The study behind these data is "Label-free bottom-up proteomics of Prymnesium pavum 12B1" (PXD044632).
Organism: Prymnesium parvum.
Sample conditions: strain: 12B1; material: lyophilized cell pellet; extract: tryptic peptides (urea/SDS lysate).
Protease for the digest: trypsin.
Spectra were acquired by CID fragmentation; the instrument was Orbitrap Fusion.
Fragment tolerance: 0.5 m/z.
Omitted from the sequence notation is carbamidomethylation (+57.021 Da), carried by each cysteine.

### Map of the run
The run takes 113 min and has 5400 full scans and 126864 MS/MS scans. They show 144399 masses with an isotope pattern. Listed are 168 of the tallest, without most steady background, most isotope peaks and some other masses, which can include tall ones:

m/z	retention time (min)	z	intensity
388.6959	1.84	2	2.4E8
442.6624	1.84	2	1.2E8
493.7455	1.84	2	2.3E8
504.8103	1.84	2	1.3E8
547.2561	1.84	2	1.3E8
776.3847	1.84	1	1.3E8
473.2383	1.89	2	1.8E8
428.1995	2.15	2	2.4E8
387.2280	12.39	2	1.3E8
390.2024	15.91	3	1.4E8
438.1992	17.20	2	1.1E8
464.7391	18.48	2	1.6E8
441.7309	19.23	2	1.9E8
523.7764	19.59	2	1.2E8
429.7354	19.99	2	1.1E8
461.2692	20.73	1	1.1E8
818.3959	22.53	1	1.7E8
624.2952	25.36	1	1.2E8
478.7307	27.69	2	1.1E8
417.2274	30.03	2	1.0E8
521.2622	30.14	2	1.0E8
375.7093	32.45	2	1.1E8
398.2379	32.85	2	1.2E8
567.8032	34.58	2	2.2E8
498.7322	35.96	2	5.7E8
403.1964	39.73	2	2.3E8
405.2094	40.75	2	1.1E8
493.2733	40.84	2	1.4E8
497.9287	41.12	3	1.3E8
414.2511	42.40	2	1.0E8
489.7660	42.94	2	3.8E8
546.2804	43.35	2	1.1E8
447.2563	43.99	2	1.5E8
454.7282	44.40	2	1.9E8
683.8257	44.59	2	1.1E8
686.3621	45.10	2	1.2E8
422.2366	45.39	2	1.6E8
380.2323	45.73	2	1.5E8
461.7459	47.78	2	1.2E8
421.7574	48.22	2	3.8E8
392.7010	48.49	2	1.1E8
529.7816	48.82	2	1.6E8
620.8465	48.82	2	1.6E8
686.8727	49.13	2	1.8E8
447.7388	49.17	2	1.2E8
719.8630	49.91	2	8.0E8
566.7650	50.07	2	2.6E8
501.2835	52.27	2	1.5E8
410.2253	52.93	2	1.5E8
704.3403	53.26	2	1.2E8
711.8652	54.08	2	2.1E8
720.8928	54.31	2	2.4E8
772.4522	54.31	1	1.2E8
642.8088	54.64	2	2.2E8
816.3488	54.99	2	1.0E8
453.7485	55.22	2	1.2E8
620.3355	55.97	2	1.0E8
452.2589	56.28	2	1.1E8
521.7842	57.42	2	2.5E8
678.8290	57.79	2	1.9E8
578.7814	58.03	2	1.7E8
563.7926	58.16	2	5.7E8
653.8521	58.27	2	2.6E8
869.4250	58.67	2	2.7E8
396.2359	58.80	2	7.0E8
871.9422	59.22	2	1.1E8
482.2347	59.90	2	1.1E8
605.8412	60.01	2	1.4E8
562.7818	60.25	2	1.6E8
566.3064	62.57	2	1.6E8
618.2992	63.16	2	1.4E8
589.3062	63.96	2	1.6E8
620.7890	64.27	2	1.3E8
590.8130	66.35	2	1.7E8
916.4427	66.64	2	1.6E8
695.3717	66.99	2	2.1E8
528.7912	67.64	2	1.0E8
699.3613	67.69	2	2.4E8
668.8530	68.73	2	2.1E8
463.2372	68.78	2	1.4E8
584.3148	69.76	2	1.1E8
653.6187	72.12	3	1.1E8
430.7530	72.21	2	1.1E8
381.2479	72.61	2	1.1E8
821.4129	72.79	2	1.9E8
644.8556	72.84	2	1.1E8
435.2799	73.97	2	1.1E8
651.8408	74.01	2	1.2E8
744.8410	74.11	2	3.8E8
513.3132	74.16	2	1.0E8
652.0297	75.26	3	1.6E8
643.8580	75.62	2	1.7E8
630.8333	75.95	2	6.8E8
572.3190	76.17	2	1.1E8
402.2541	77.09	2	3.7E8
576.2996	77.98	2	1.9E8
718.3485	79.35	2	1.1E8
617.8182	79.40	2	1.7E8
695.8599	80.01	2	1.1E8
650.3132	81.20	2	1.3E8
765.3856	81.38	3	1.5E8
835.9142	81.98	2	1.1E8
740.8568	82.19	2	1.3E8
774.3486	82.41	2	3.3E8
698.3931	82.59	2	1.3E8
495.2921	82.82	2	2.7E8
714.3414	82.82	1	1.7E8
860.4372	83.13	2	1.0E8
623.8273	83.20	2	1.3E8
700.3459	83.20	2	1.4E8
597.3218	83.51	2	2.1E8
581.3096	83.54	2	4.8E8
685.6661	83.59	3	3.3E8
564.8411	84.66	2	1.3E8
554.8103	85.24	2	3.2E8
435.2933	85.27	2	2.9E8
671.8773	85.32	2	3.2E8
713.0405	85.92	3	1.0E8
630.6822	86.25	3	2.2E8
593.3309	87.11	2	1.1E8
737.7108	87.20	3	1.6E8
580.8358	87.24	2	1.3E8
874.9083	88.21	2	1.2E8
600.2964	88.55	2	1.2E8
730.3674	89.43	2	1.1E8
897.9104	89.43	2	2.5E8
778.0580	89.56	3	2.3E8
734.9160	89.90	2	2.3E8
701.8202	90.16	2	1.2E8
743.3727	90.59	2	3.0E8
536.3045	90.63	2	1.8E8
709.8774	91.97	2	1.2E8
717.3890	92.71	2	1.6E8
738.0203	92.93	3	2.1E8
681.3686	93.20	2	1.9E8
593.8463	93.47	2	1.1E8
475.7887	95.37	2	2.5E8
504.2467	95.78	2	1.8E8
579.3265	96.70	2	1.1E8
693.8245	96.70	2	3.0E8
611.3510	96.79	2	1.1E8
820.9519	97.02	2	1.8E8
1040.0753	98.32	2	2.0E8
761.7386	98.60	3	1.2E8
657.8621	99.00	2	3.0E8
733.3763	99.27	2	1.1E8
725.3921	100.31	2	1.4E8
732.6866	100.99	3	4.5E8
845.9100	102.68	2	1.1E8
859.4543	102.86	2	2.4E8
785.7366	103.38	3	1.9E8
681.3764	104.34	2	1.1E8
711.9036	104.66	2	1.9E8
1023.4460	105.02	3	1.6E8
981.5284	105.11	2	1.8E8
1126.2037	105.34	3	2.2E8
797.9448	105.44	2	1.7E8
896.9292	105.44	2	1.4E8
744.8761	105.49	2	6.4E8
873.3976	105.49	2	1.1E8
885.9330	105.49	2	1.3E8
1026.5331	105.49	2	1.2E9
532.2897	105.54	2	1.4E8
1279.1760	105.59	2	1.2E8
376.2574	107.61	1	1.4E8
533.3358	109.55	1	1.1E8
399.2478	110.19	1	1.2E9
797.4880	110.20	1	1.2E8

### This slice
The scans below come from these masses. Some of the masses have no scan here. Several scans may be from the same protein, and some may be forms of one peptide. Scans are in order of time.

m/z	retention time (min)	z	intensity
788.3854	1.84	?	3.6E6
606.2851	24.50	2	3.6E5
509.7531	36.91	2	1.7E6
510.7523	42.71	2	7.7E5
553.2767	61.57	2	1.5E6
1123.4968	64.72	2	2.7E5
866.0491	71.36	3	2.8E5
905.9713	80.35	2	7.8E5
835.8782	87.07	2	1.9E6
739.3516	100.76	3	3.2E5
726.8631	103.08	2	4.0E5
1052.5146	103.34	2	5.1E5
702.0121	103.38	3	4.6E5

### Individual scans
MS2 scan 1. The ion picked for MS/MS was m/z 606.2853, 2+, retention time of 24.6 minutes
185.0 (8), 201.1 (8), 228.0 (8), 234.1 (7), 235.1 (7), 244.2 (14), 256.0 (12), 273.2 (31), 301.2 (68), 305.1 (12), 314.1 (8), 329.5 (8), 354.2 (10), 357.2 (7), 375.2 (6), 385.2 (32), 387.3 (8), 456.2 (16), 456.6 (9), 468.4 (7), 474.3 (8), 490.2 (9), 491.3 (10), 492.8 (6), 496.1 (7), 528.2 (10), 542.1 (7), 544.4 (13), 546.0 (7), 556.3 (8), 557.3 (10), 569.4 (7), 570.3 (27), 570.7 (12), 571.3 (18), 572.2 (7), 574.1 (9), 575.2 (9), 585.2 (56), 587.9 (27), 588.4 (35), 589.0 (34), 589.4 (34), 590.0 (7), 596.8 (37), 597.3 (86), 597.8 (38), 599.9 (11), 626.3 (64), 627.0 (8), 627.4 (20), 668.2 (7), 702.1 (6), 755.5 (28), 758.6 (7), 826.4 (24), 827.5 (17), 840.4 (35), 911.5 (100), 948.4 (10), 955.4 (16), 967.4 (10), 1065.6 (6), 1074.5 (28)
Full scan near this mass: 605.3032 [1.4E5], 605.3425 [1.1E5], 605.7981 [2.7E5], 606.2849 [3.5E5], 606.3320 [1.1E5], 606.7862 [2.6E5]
Fragment annotation: y2 234.1; y3 305.1; y4 468.4; y5 569.4; y8 840.4; y9 911.5; y9^2+ 456.2; y10 1074.5; b2 301.2; b5 544.4; b10 1065.6; b3-H2O 354.2; a2 273.2; prec-H2O^2+ 597.3
Leading candidate: HYAGDVTYASK
Confidence: firm
Other possibilities: none found
Source protein: Myosin motor domain-containing protein (AB1Y20_016479, A0AB34ID44)

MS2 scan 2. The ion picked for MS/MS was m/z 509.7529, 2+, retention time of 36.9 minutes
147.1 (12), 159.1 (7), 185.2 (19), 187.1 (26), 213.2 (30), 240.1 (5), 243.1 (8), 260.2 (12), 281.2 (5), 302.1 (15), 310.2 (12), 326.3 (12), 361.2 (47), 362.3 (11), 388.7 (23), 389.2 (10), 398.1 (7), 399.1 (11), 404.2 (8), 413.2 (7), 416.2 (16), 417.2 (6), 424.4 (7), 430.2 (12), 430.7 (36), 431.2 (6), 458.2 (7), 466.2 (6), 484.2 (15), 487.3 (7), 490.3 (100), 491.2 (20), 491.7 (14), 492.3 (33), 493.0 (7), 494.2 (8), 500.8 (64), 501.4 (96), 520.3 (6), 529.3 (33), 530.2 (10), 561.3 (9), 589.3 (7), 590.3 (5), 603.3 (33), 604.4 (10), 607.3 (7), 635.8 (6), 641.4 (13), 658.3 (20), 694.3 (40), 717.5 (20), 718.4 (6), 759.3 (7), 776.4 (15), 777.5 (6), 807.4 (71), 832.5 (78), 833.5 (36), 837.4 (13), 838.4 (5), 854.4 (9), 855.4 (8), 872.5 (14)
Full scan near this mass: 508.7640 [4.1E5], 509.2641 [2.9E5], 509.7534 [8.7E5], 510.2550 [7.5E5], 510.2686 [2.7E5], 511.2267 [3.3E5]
Fragment annotation: y1 147.1; y2 260.2; y3 361.2; y4 490.3; y5 603.3; y6 717.5; y7 832.5; b2 187.1; b3 302.1; b4 416.2; b5 529.3; b6 658.3; b7 759.3; b8 872.5; y2-NH3 243.1; b4-H2O 398.1; b4-NH3 399.1; b8-H2O 854.4; a2 159.1; prec-H2O^2+ 500.8; y3 iso1 362.3; b4 iso1 417.2; y4 iso1 491.2; b5 iso1 530.2; y5 iso1 604.4; y6 iso1 718.4; y7 iso1 833.5
Leading candidate: ADDNIETIK
Confidence: firm
Other possibilities: none found
Source protein: UMP-CMP kinase (AB1Y20_000184, A0AB34K458)

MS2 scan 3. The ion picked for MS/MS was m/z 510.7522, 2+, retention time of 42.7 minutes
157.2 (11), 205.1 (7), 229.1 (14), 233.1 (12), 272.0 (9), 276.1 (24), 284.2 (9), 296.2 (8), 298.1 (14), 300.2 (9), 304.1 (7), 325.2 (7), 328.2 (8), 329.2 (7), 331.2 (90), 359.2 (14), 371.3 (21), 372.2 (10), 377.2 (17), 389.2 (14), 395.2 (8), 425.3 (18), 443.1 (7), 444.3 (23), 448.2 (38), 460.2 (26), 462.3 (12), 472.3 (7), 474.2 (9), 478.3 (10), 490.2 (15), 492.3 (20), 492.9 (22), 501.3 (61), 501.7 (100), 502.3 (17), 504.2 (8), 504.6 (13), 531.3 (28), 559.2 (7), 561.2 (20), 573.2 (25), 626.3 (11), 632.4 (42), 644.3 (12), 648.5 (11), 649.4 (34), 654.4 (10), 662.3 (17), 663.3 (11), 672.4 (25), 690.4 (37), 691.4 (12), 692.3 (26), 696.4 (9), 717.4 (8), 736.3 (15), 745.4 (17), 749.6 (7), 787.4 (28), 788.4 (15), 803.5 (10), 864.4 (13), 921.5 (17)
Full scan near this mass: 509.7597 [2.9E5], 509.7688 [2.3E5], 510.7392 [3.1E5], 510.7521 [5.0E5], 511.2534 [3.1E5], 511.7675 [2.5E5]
Fragment annotation: y3 331.2; y4 444.3; y5 531.3; y6 662.3; y8 864.4; y9 921.5; b2 157.2; b3 272.0; b4 359.2; b5 490.2; b7 690.4; b8 787.4; b5-H2O 472.3; b6-H2O 559.2; b7-H2O 672.4; prec-H2O^2+ 501.7; b7 iso1 691.4; b8 iso1 788.4
Leading candidate: VGDSMSIPSK
Confidence: firm
Other possibilities: none found
Source protein: Uncharacterized protein (AB1Y20_018329, A0AB34JNJ6)

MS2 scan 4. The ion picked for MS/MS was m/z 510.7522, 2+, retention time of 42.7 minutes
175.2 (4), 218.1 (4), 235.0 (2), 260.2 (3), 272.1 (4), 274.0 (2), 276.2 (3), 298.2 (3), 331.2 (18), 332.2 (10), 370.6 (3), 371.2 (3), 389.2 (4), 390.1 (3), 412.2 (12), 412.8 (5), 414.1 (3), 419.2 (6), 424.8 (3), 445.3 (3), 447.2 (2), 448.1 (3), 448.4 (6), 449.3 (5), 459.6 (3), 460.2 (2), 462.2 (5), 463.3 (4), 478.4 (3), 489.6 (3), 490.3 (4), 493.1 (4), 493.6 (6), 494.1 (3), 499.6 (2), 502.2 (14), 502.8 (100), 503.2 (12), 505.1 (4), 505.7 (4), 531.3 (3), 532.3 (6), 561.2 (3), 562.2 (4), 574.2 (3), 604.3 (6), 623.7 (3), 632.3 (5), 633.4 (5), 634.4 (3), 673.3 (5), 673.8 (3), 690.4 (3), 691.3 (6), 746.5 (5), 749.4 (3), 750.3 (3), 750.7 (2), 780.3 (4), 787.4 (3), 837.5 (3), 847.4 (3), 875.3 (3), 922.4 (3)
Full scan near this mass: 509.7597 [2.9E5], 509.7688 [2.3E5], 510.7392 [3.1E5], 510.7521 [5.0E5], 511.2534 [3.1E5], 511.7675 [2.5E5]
Same precursor as scan 3 and at about the same time. Recurring here: that scan's b3, b5, b7, b8, y3 and y5.
Fragment annotation: y3 331.2; y5 531.3; y7 749.4; b3 272.1; b5 490.3; b7 690.4; b8 787.4; y8-NH3 847.4
Leading candidate: VGDSMSIPSK
Confidence: good
Other possibilities: none found
Source protein: Uncharacterized protein (AB1Y20_018329, A0AB34JNJ6)

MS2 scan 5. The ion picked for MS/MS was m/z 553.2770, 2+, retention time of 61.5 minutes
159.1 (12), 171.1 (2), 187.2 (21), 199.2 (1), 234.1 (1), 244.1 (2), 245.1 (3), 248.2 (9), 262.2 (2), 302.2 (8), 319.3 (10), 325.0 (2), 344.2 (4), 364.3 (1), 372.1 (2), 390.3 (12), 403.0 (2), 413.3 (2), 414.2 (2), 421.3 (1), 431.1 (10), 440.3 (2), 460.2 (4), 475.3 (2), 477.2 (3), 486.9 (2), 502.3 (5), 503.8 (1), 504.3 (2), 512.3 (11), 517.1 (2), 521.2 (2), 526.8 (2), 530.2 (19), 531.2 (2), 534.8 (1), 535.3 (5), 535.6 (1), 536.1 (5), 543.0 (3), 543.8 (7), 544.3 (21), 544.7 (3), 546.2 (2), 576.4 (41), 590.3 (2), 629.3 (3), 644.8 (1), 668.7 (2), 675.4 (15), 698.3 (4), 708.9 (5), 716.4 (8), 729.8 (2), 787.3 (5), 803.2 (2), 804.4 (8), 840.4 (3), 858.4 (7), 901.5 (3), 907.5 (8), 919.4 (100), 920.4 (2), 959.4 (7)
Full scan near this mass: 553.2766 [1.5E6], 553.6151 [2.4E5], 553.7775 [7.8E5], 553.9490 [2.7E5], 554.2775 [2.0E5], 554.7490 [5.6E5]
Fragment annotation: y2 248.2; y3 319.3; y4 390.3; y5 576.4; y6 675.4; y7 804.4; y8 919.4; y8^2+ 460.2; b2 187.2; b4 431.1; b5 530.2; b6 716.4; b8 858.4; b9 959.4; y8-H2O 901.5; b4-H2O 413.3; b4-NH3 414.2; b5-H2O 512.3; b6-H2O 698.3; b8-H2O 840.4; a5 502.3; prec-H2O^2+ 544.3; b5 iso1 531.2; y8 iso1 920.4
Leading candidate: SVDEVWAATK
Confidence: firm
Other possibilities: none found
Source protein: UMP-CMP kinase (AB1Y20_000184, A0AB34K458)

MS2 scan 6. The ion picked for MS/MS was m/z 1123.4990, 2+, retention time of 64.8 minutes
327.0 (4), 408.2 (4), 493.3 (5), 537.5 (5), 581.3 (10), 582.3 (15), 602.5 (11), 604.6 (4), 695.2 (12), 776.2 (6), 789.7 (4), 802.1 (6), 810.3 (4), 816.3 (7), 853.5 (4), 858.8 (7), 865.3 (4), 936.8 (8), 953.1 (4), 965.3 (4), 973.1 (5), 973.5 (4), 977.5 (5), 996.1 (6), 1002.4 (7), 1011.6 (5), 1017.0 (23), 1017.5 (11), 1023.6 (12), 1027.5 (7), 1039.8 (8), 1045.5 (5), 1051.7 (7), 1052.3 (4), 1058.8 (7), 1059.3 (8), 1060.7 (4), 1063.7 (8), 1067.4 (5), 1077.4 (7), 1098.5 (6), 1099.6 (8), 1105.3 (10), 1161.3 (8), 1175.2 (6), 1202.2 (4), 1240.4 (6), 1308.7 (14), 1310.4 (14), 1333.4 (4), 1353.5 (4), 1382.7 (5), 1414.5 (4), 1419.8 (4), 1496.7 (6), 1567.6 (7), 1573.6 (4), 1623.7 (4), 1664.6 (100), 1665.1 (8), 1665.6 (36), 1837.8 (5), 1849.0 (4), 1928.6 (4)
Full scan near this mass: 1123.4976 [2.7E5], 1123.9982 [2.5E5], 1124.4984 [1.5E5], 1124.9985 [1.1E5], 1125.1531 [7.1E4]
Fragment annotation: y7 695.2; y8 810.3; y14 1310.4; y16 1496.7; y17 1567.6; y18 1664.6; y22^2+ 1017.0; b7 582.3; b10 865.3; b15 1308.7
Leading candidate: AAAPSALPADAAEGDGADASSMGSR
Confidence: firm
Other possibilities: none found
Source protein: Myosin motor domain-containing protein (AB1Y20_016479, A0AB34ID44)

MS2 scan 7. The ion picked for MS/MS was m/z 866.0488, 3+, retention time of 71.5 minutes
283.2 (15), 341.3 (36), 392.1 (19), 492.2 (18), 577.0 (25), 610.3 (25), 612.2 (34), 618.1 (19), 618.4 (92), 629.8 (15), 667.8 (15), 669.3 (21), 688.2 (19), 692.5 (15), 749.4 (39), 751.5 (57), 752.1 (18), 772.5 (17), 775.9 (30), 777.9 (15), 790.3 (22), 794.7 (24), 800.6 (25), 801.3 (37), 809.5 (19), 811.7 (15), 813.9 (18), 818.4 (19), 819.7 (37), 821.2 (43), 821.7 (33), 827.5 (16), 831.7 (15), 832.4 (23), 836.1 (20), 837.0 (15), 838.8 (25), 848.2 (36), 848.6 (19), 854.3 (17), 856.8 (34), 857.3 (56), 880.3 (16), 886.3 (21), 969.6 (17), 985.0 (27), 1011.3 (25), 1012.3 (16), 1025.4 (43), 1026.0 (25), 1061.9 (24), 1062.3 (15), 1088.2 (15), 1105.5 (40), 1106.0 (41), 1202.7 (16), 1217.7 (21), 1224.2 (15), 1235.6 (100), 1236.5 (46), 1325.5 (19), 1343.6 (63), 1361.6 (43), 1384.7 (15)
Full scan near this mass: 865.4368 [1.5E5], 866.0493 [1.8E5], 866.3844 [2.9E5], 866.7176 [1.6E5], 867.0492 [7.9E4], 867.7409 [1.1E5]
Fragment annotation: y3 392.1; y6 749.4; y8 1025.4; y10 1235.6; y10^2+ 618.4; y11^2+ 667.8; y18^2+ 1061.9; y19^2+ 1106.0; b13 1361.6; y10-H2O 1217.7; b13-H2O 1343.6; b22-H2O^2+ 1202.7; y10 iso1 1236.5
Leading candidate: EGTVSTDEEEGKVPIEFDNQGCR
Confidence: good
Other possibilities: none found
Source protein: von Hippel-Lindau disease tumour suppressor beta domain-containing protein (AB1Y20_018209, A0AB34JMT3)

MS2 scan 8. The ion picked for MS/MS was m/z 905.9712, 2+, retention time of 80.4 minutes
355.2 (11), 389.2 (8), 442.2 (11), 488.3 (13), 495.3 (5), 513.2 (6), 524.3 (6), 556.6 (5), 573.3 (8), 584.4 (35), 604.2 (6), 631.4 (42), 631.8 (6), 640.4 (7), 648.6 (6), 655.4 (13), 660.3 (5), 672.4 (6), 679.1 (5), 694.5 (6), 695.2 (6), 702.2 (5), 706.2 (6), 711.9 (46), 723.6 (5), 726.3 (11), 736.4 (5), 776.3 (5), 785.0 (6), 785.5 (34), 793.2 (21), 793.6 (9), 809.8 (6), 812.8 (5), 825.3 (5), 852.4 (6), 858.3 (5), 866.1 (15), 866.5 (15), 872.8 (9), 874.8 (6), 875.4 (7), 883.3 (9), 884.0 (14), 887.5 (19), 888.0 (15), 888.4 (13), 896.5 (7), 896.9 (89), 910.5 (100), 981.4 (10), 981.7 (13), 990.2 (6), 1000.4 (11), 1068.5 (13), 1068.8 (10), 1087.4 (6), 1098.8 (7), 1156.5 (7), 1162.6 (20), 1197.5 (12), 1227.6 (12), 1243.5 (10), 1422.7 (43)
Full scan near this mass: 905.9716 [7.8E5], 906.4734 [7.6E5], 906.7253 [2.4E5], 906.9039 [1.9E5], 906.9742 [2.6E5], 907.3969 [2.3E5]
Fragment annotation: y6 584.4; y7 655.4; y10 910.5; y13 1197.5; y15 1422.7; y15^2+ 711.9; y16^2+ 785.5; b3 389.2; b11 1156.5; b12 1227.6; b6-NH3 726.3; b8-H2O 883.3; y11 or b9-NH3 981.4; b10-NH3 or y12 1068.5; prec-H2O^2+ 896.9
Leading candidate: QLFPQESAPSAAPAAGLR
Confidence: firm
Other possibilities: none found
Source protein: Myosin motor domain-containing protein (AB1Y20_016479, A0AB34ID44)

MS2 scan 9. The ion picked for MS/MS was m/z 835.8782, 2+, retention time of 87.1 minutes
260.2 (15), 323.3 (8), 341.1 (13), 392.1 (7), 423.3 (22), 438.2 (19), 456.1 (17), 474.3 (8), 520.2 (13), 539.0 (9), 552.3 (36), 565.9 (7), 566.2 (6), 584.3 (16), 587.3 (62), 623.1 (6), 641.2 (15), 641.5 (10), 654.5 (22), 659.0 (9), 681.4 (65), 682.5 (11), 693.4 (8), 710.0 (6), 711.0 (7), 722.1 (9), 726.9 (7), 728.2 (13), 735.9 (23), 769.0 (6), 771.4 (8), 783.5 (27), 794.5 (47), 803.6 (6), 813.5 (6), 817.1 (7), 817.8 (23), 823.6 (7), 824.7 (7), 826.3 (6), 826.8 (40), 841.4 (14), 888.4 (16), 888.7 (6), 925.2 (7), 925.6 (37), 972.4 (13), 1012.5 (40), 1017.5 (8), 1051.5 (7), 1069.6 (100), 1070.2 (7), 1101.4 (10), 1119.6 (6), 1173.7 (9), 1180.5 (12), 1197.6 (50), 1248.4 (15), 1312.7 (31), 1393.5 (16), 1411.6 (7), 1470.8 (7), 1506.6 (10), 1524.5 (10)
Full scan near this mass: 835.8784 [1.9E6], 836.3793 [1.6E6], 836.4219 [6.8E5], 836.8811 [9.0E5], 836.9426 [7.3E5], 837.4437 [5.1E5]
Fragment annotation: y2 260.2; y3 423.3; y4 552.3; y5 681.4; y6 794.5; y7 925.6; y8 1012.5; y9 1069.6; y10 1197.6; y11 1312.7; y13 1470.8; y13^2+ 735.9; y14^2+ 771.4; b5 474.3; b11 1119.6; b12 1248.4; b13 1411.6; y9-H2O 1051.5; y10-NH3 1180.5; y13-H2O^2+ 726.9; b4-H2O 341.1; b5-H2O 456.1; b6-H2O 584.3; b7-H2O 641.2; b8-H2O 728.2; b10-H2O 972.4; b11-H2O 1101.4; b13-H2O 1393.5; b14-H2O 1506.6; prec-H2O^2+ 826.8; y5 iso1 682.5
Leading candidate: EAGTDQGSMIEEYIK
Confidence: firm
Other possibilities: none found
Source protein: UMP-CMP kinase (AB1Y20_000184, A0AB34K458)

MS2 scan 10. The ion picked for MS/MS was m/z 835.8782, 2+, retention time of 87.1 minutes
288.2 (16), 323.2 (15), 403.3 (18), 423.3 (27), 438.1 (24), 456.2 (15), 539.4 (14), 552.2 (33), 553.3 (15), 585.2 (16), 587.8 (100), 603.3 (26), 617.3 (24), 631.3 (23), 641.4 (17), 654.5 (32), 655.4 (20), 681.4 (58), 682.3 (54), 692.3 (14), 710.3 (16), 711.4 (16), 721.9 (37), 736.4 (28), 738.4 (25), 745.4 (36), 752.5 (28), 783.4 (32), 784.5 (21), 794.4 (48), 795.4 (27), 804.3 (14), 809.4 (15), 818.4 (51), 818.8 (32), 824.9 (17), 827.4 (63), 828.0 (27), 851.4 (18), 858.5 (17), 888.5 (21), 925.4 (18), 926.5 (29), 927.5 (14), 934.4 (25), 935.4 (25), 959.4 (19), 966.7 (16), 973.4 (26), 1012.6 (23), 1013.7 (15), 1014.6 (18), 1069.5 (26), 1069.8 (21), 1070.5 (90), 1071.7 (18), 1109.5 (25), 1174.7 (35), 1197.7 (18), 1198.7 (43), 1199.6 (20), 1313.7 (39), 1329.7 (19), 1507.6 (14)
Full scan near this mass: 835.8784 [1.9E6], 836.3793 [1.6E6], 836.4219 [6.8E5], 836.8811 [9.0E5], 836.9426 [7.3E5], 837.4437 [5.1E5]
Same precursor as scan 9 and at about the same time. Recurring here: scan 9's y3, y4, y5, y6, y7, y8, y9 and y10.
Fragment annotation: y3 423.3; y4 552.2; y5 681.4; y6 794.4; y7 925.4; y8 1012.6; y9 1069.5; y10 1197.7; b5-H2O 456.2; b6-NH3 585.2; b10-NH3 973.4; b14-NH3 1507.6; a7 631.3; y4 iso1 553.3; y6 iso1 795.4; y8 iso1 1013.7
Leading candidate: EAGTDQGSMIEEYIK
Confidence: firm
Other possibilities: none found
Source protein: UMP-CMP kinase (AB1Y20_000184, A0AB34K458)

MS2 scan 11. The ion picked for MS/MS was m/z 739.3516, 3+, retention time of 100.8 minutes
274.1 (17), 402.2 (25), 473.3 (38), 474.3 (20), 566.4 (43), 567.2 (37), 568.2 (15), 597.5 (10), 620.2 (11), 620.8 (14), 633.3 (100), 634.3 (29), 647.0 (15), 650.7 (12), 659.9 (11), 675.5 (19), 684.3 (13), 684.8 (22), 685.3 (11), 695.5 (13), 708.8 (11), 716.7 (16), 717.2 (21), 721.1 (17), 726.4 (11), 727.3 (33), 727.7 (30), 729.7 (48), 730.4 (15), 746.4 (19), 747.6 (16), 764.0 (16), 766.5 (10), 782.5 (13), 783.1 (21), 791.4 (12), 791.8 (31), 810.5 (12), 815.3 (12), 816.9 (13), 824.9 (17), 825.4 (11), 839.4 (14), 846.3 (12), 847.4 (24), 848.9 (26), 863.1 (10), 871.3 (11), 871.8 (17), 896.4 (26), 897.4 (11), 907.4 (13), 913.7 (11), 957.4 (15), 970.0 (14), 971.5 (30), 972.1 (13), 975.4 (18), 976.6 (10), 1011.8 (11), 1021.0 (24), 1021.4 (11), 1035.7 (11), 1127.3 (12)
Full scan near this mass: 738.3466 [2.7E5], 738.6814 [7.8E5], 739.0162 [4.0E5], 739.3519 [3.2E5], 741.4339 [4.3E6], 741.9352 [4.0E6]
Fragment annotation: y2 274.1; y3 402.2; y4 473.3; y5 633.3; y6 746.4; y7 847.4; y8 975.4; y15^2+ 816.9; b8 839.4; b12^2+ 620.2; b13^2+ 684.8; b15^2+ 791.8; b16^2+ 871.3; b17^2+ 907.4; b19^2+ 1021.0; y8-H2O 957.4; b15-H2O^2+ 782.5; y5 iso1 634.3; y8 iso1 976.6
Leading candidate: THDDLADAATDLQTLCAQVR via the M+2 peak
Confidence: firm
Other possibilities: none found
Source protein: PDZ domain-containing protein (AB1Y20_005704, A0AB34J0D3)

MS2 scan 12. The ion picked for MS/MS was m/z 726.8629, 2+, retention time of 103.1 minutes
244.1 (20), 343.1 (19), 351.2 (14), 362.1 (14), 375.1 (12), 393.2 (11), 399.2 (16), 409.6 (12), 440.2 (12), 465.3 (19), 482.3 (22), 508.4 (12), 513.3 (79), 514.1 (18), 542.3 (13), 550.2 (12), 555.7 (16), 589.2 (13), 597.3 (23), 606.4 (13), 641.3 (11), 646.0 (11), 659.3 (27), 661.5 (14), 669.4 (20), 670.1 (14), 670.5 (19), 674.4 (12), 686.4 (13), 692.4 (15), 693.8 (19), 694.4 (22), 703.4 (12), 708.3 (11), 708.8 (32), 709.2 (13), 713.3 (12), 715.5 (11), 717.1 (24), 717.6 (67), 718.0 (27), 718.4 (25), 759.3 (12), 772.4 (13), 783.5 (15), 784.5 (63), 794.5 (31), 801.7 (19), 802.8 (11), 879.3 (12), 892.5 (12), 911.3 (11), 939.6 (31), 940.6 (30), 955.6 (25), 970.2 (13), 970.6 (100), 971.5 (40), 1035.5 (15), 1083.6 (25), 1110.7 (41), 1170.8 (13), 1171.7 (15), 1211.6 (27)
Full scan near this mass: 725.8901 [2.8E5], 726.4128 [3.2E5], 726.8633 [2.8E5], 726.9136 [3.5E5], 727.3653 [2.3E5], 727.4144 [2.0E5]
Fragment annotation: y3 393.2; y4 508.4; y5 694.4; y7 955.6; y8 1083.6; y9 1211.6; y9^2+ 606.4; b6 759.3; prec-H2O^2+ 717.6
Leading candidate: LQQQFNWDVFK
Confidence: good
Other possibilities: none found
Source protein: Myosin motor domain-containing protein (AB1Y20_016479, A0AB34ID44)

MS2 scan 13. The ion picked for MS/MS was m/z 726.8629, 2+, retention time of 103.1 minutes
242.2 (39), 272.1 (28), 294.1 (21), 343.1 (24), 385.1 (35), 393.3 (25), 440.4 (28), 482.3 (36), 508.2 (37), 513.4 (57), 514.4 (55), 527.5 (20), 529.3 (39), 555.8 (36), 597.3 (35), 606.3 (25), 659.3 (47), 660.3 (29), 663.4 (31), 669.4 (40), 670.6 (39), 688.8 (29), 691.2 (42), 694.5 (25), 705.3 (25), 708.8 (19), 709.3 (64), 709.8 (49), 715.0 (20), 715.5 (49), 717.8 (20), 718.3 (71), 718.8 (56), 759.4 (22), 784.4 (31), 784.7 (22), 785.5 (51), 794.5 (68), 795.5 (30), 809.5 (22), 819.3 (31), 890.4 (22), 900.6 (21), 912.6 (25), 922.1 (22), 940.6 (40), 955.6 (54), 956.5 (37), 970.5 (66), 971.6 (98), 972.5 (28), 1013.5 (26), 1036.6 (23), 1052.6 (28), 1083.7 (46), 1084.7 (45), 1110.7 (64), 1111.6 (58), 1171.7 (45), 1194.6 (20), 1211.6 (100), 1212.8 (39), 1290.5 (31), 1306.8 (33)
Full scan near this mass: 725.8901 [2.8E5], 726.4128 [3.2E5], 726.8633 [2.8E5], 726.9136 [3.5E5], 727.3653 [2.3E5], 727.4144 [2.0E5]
Same precursor as scan 12 and at about the same time. Shared peaks include that scan's b6, y3, y4, y5, y7, y8, y9 and y9^2+.
Fragment annotation: y2 294.1; y3 393.3; y4 508.2; y5 694.5; y7 955.6; y8 1083.7; y9 1211.6; y9^2+ 606.3; b2 242.2; b6 759.4; b10 1306.8; y9-NH3 1194.6; prec-H2O^2+ 718.3; y7 iso1 956.5
Leading candidate: LQQQFNWDVFK
Confidence: firm
Other possibilities: none found
Source protein: Myosin motor domain-containing protein (AB1Y20_016479, A0AB34ID44)

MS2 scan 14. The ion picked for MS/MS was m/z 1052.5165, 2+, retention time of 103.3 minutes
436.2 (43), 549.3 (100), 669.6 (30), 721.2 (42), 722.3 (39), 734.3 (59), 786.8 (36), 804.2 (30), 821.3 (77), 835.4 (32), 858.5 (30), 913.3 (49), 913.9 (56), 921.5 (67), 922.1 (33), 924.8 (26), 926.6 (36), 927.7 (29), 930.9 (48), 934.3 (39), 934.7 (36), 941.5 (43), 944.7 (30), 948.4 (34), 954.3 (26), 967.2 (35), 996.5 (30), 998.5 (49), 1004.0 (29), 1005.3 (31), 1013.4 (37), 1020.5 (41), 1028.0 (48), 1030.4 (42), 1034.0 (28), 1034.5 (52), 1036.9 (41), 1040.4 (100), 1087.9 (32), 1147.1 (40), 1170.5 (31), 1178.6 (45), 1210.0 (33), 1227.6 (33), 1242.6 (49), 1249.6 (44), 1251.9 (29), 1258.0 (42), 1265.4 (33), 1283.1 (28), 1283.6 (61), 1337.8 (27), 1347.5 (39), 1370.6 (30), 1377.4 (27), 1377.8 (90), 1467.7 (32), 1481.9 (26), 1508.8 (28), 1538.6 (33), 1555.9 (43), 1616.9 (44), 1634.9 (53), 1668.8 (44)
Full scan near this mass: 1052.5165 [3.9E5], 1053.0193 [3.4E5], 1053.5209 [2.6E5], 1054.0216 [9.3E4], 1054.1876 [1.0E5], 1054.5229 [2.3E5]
Fragment annotation: y3 436.2; y4 549.3; y6 734.3; y7 821.3; y8 934.3; y10 1178.6; y11 1249.6; y12 1377.8; y15 1634.9; y17^2+ 930.9; b10 926.6; b12 1170.5; b13 1283.6; b14 1370.6; b17 1668.8
Leading candidate: VSGLLGAEQAEDLSNALCTR
Confidence: firm
Other possibilities: none found
Source protein: Myosin motor domain-containing protein (AB1Y20_016479, A0AB34ID44)

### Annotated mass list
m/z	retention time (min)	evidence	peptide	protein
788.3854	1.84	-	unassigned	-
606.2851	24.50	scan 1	HYAGDVTYASK	Myosin motor domain-containing protein (A0AB34ID44)
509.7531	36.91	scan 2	ADDNIETIK	UMP-CMP kinase (A0AB34K458)
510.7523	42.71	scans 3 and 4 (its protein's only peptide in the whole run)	VGDSMSIPSK	Uncharacterized protein (A0AB34JNJ6) (rests on one peptide)
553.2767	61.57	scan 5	SVDEVWAATK	UMP-CMP kinase (A0AB34K458)
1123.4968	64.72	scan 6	AAAPSALPADAAEGDGADASSMGSR	Myosin motor domain-containing protein (A0AB34ID44)
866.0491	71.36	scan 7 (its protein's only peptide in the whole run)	EGTVSTDEEEGKVPIEFDNQGCR	von Hippel-Lindau disease tumour suppressor beta domain-containing protein (A0AB34JMT3) (rests on one peptide)
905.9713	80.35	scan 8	QLFPQESAPSAAPAAGLR	Myosin motor domain-containing protein (A0AB34ID44)
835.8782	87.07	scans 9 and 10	EAGTDQGSMIEEYIK	UMP-CMP kinase (A0AB34K458)
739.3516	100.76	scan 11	THDDLADAATDLQTLCAQVR via the M+2 peak	PDZ domain-containing protein (A0AB34J0D3)
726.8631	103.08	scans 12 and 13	LQQQFNWDVFK	Myosin motor domain-containing protein (A0AB34ID44)
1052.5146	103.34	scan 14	VSGLLGAEQAEDLSNALCTR	Myosin motor domain-containing protein (A0AB34ID44)
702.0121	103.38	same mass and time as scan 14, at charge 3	VSGLLGAEQAEDLSNALCTR	Myosin motor domain-containing protein (A0AB34ID44)

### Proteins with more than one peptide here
- Scans 1, 6, 8, 12, 13 and 14: 5 peptides of Myosin motor domain-containing protein (AB1Y20_016479, A0AB34ID44). These scans cover residues 363-382, 465-475, 557-567, 595-612 and 948-972 of its 1262 residues.
- Scans 2, 5, 9 and 10: 3 peptides of UMP-CMP kinase (AB1Y20_000184, A0AB34K458). These scans cover residues 148-162, 240-248 and 279-288 of its 301 residues.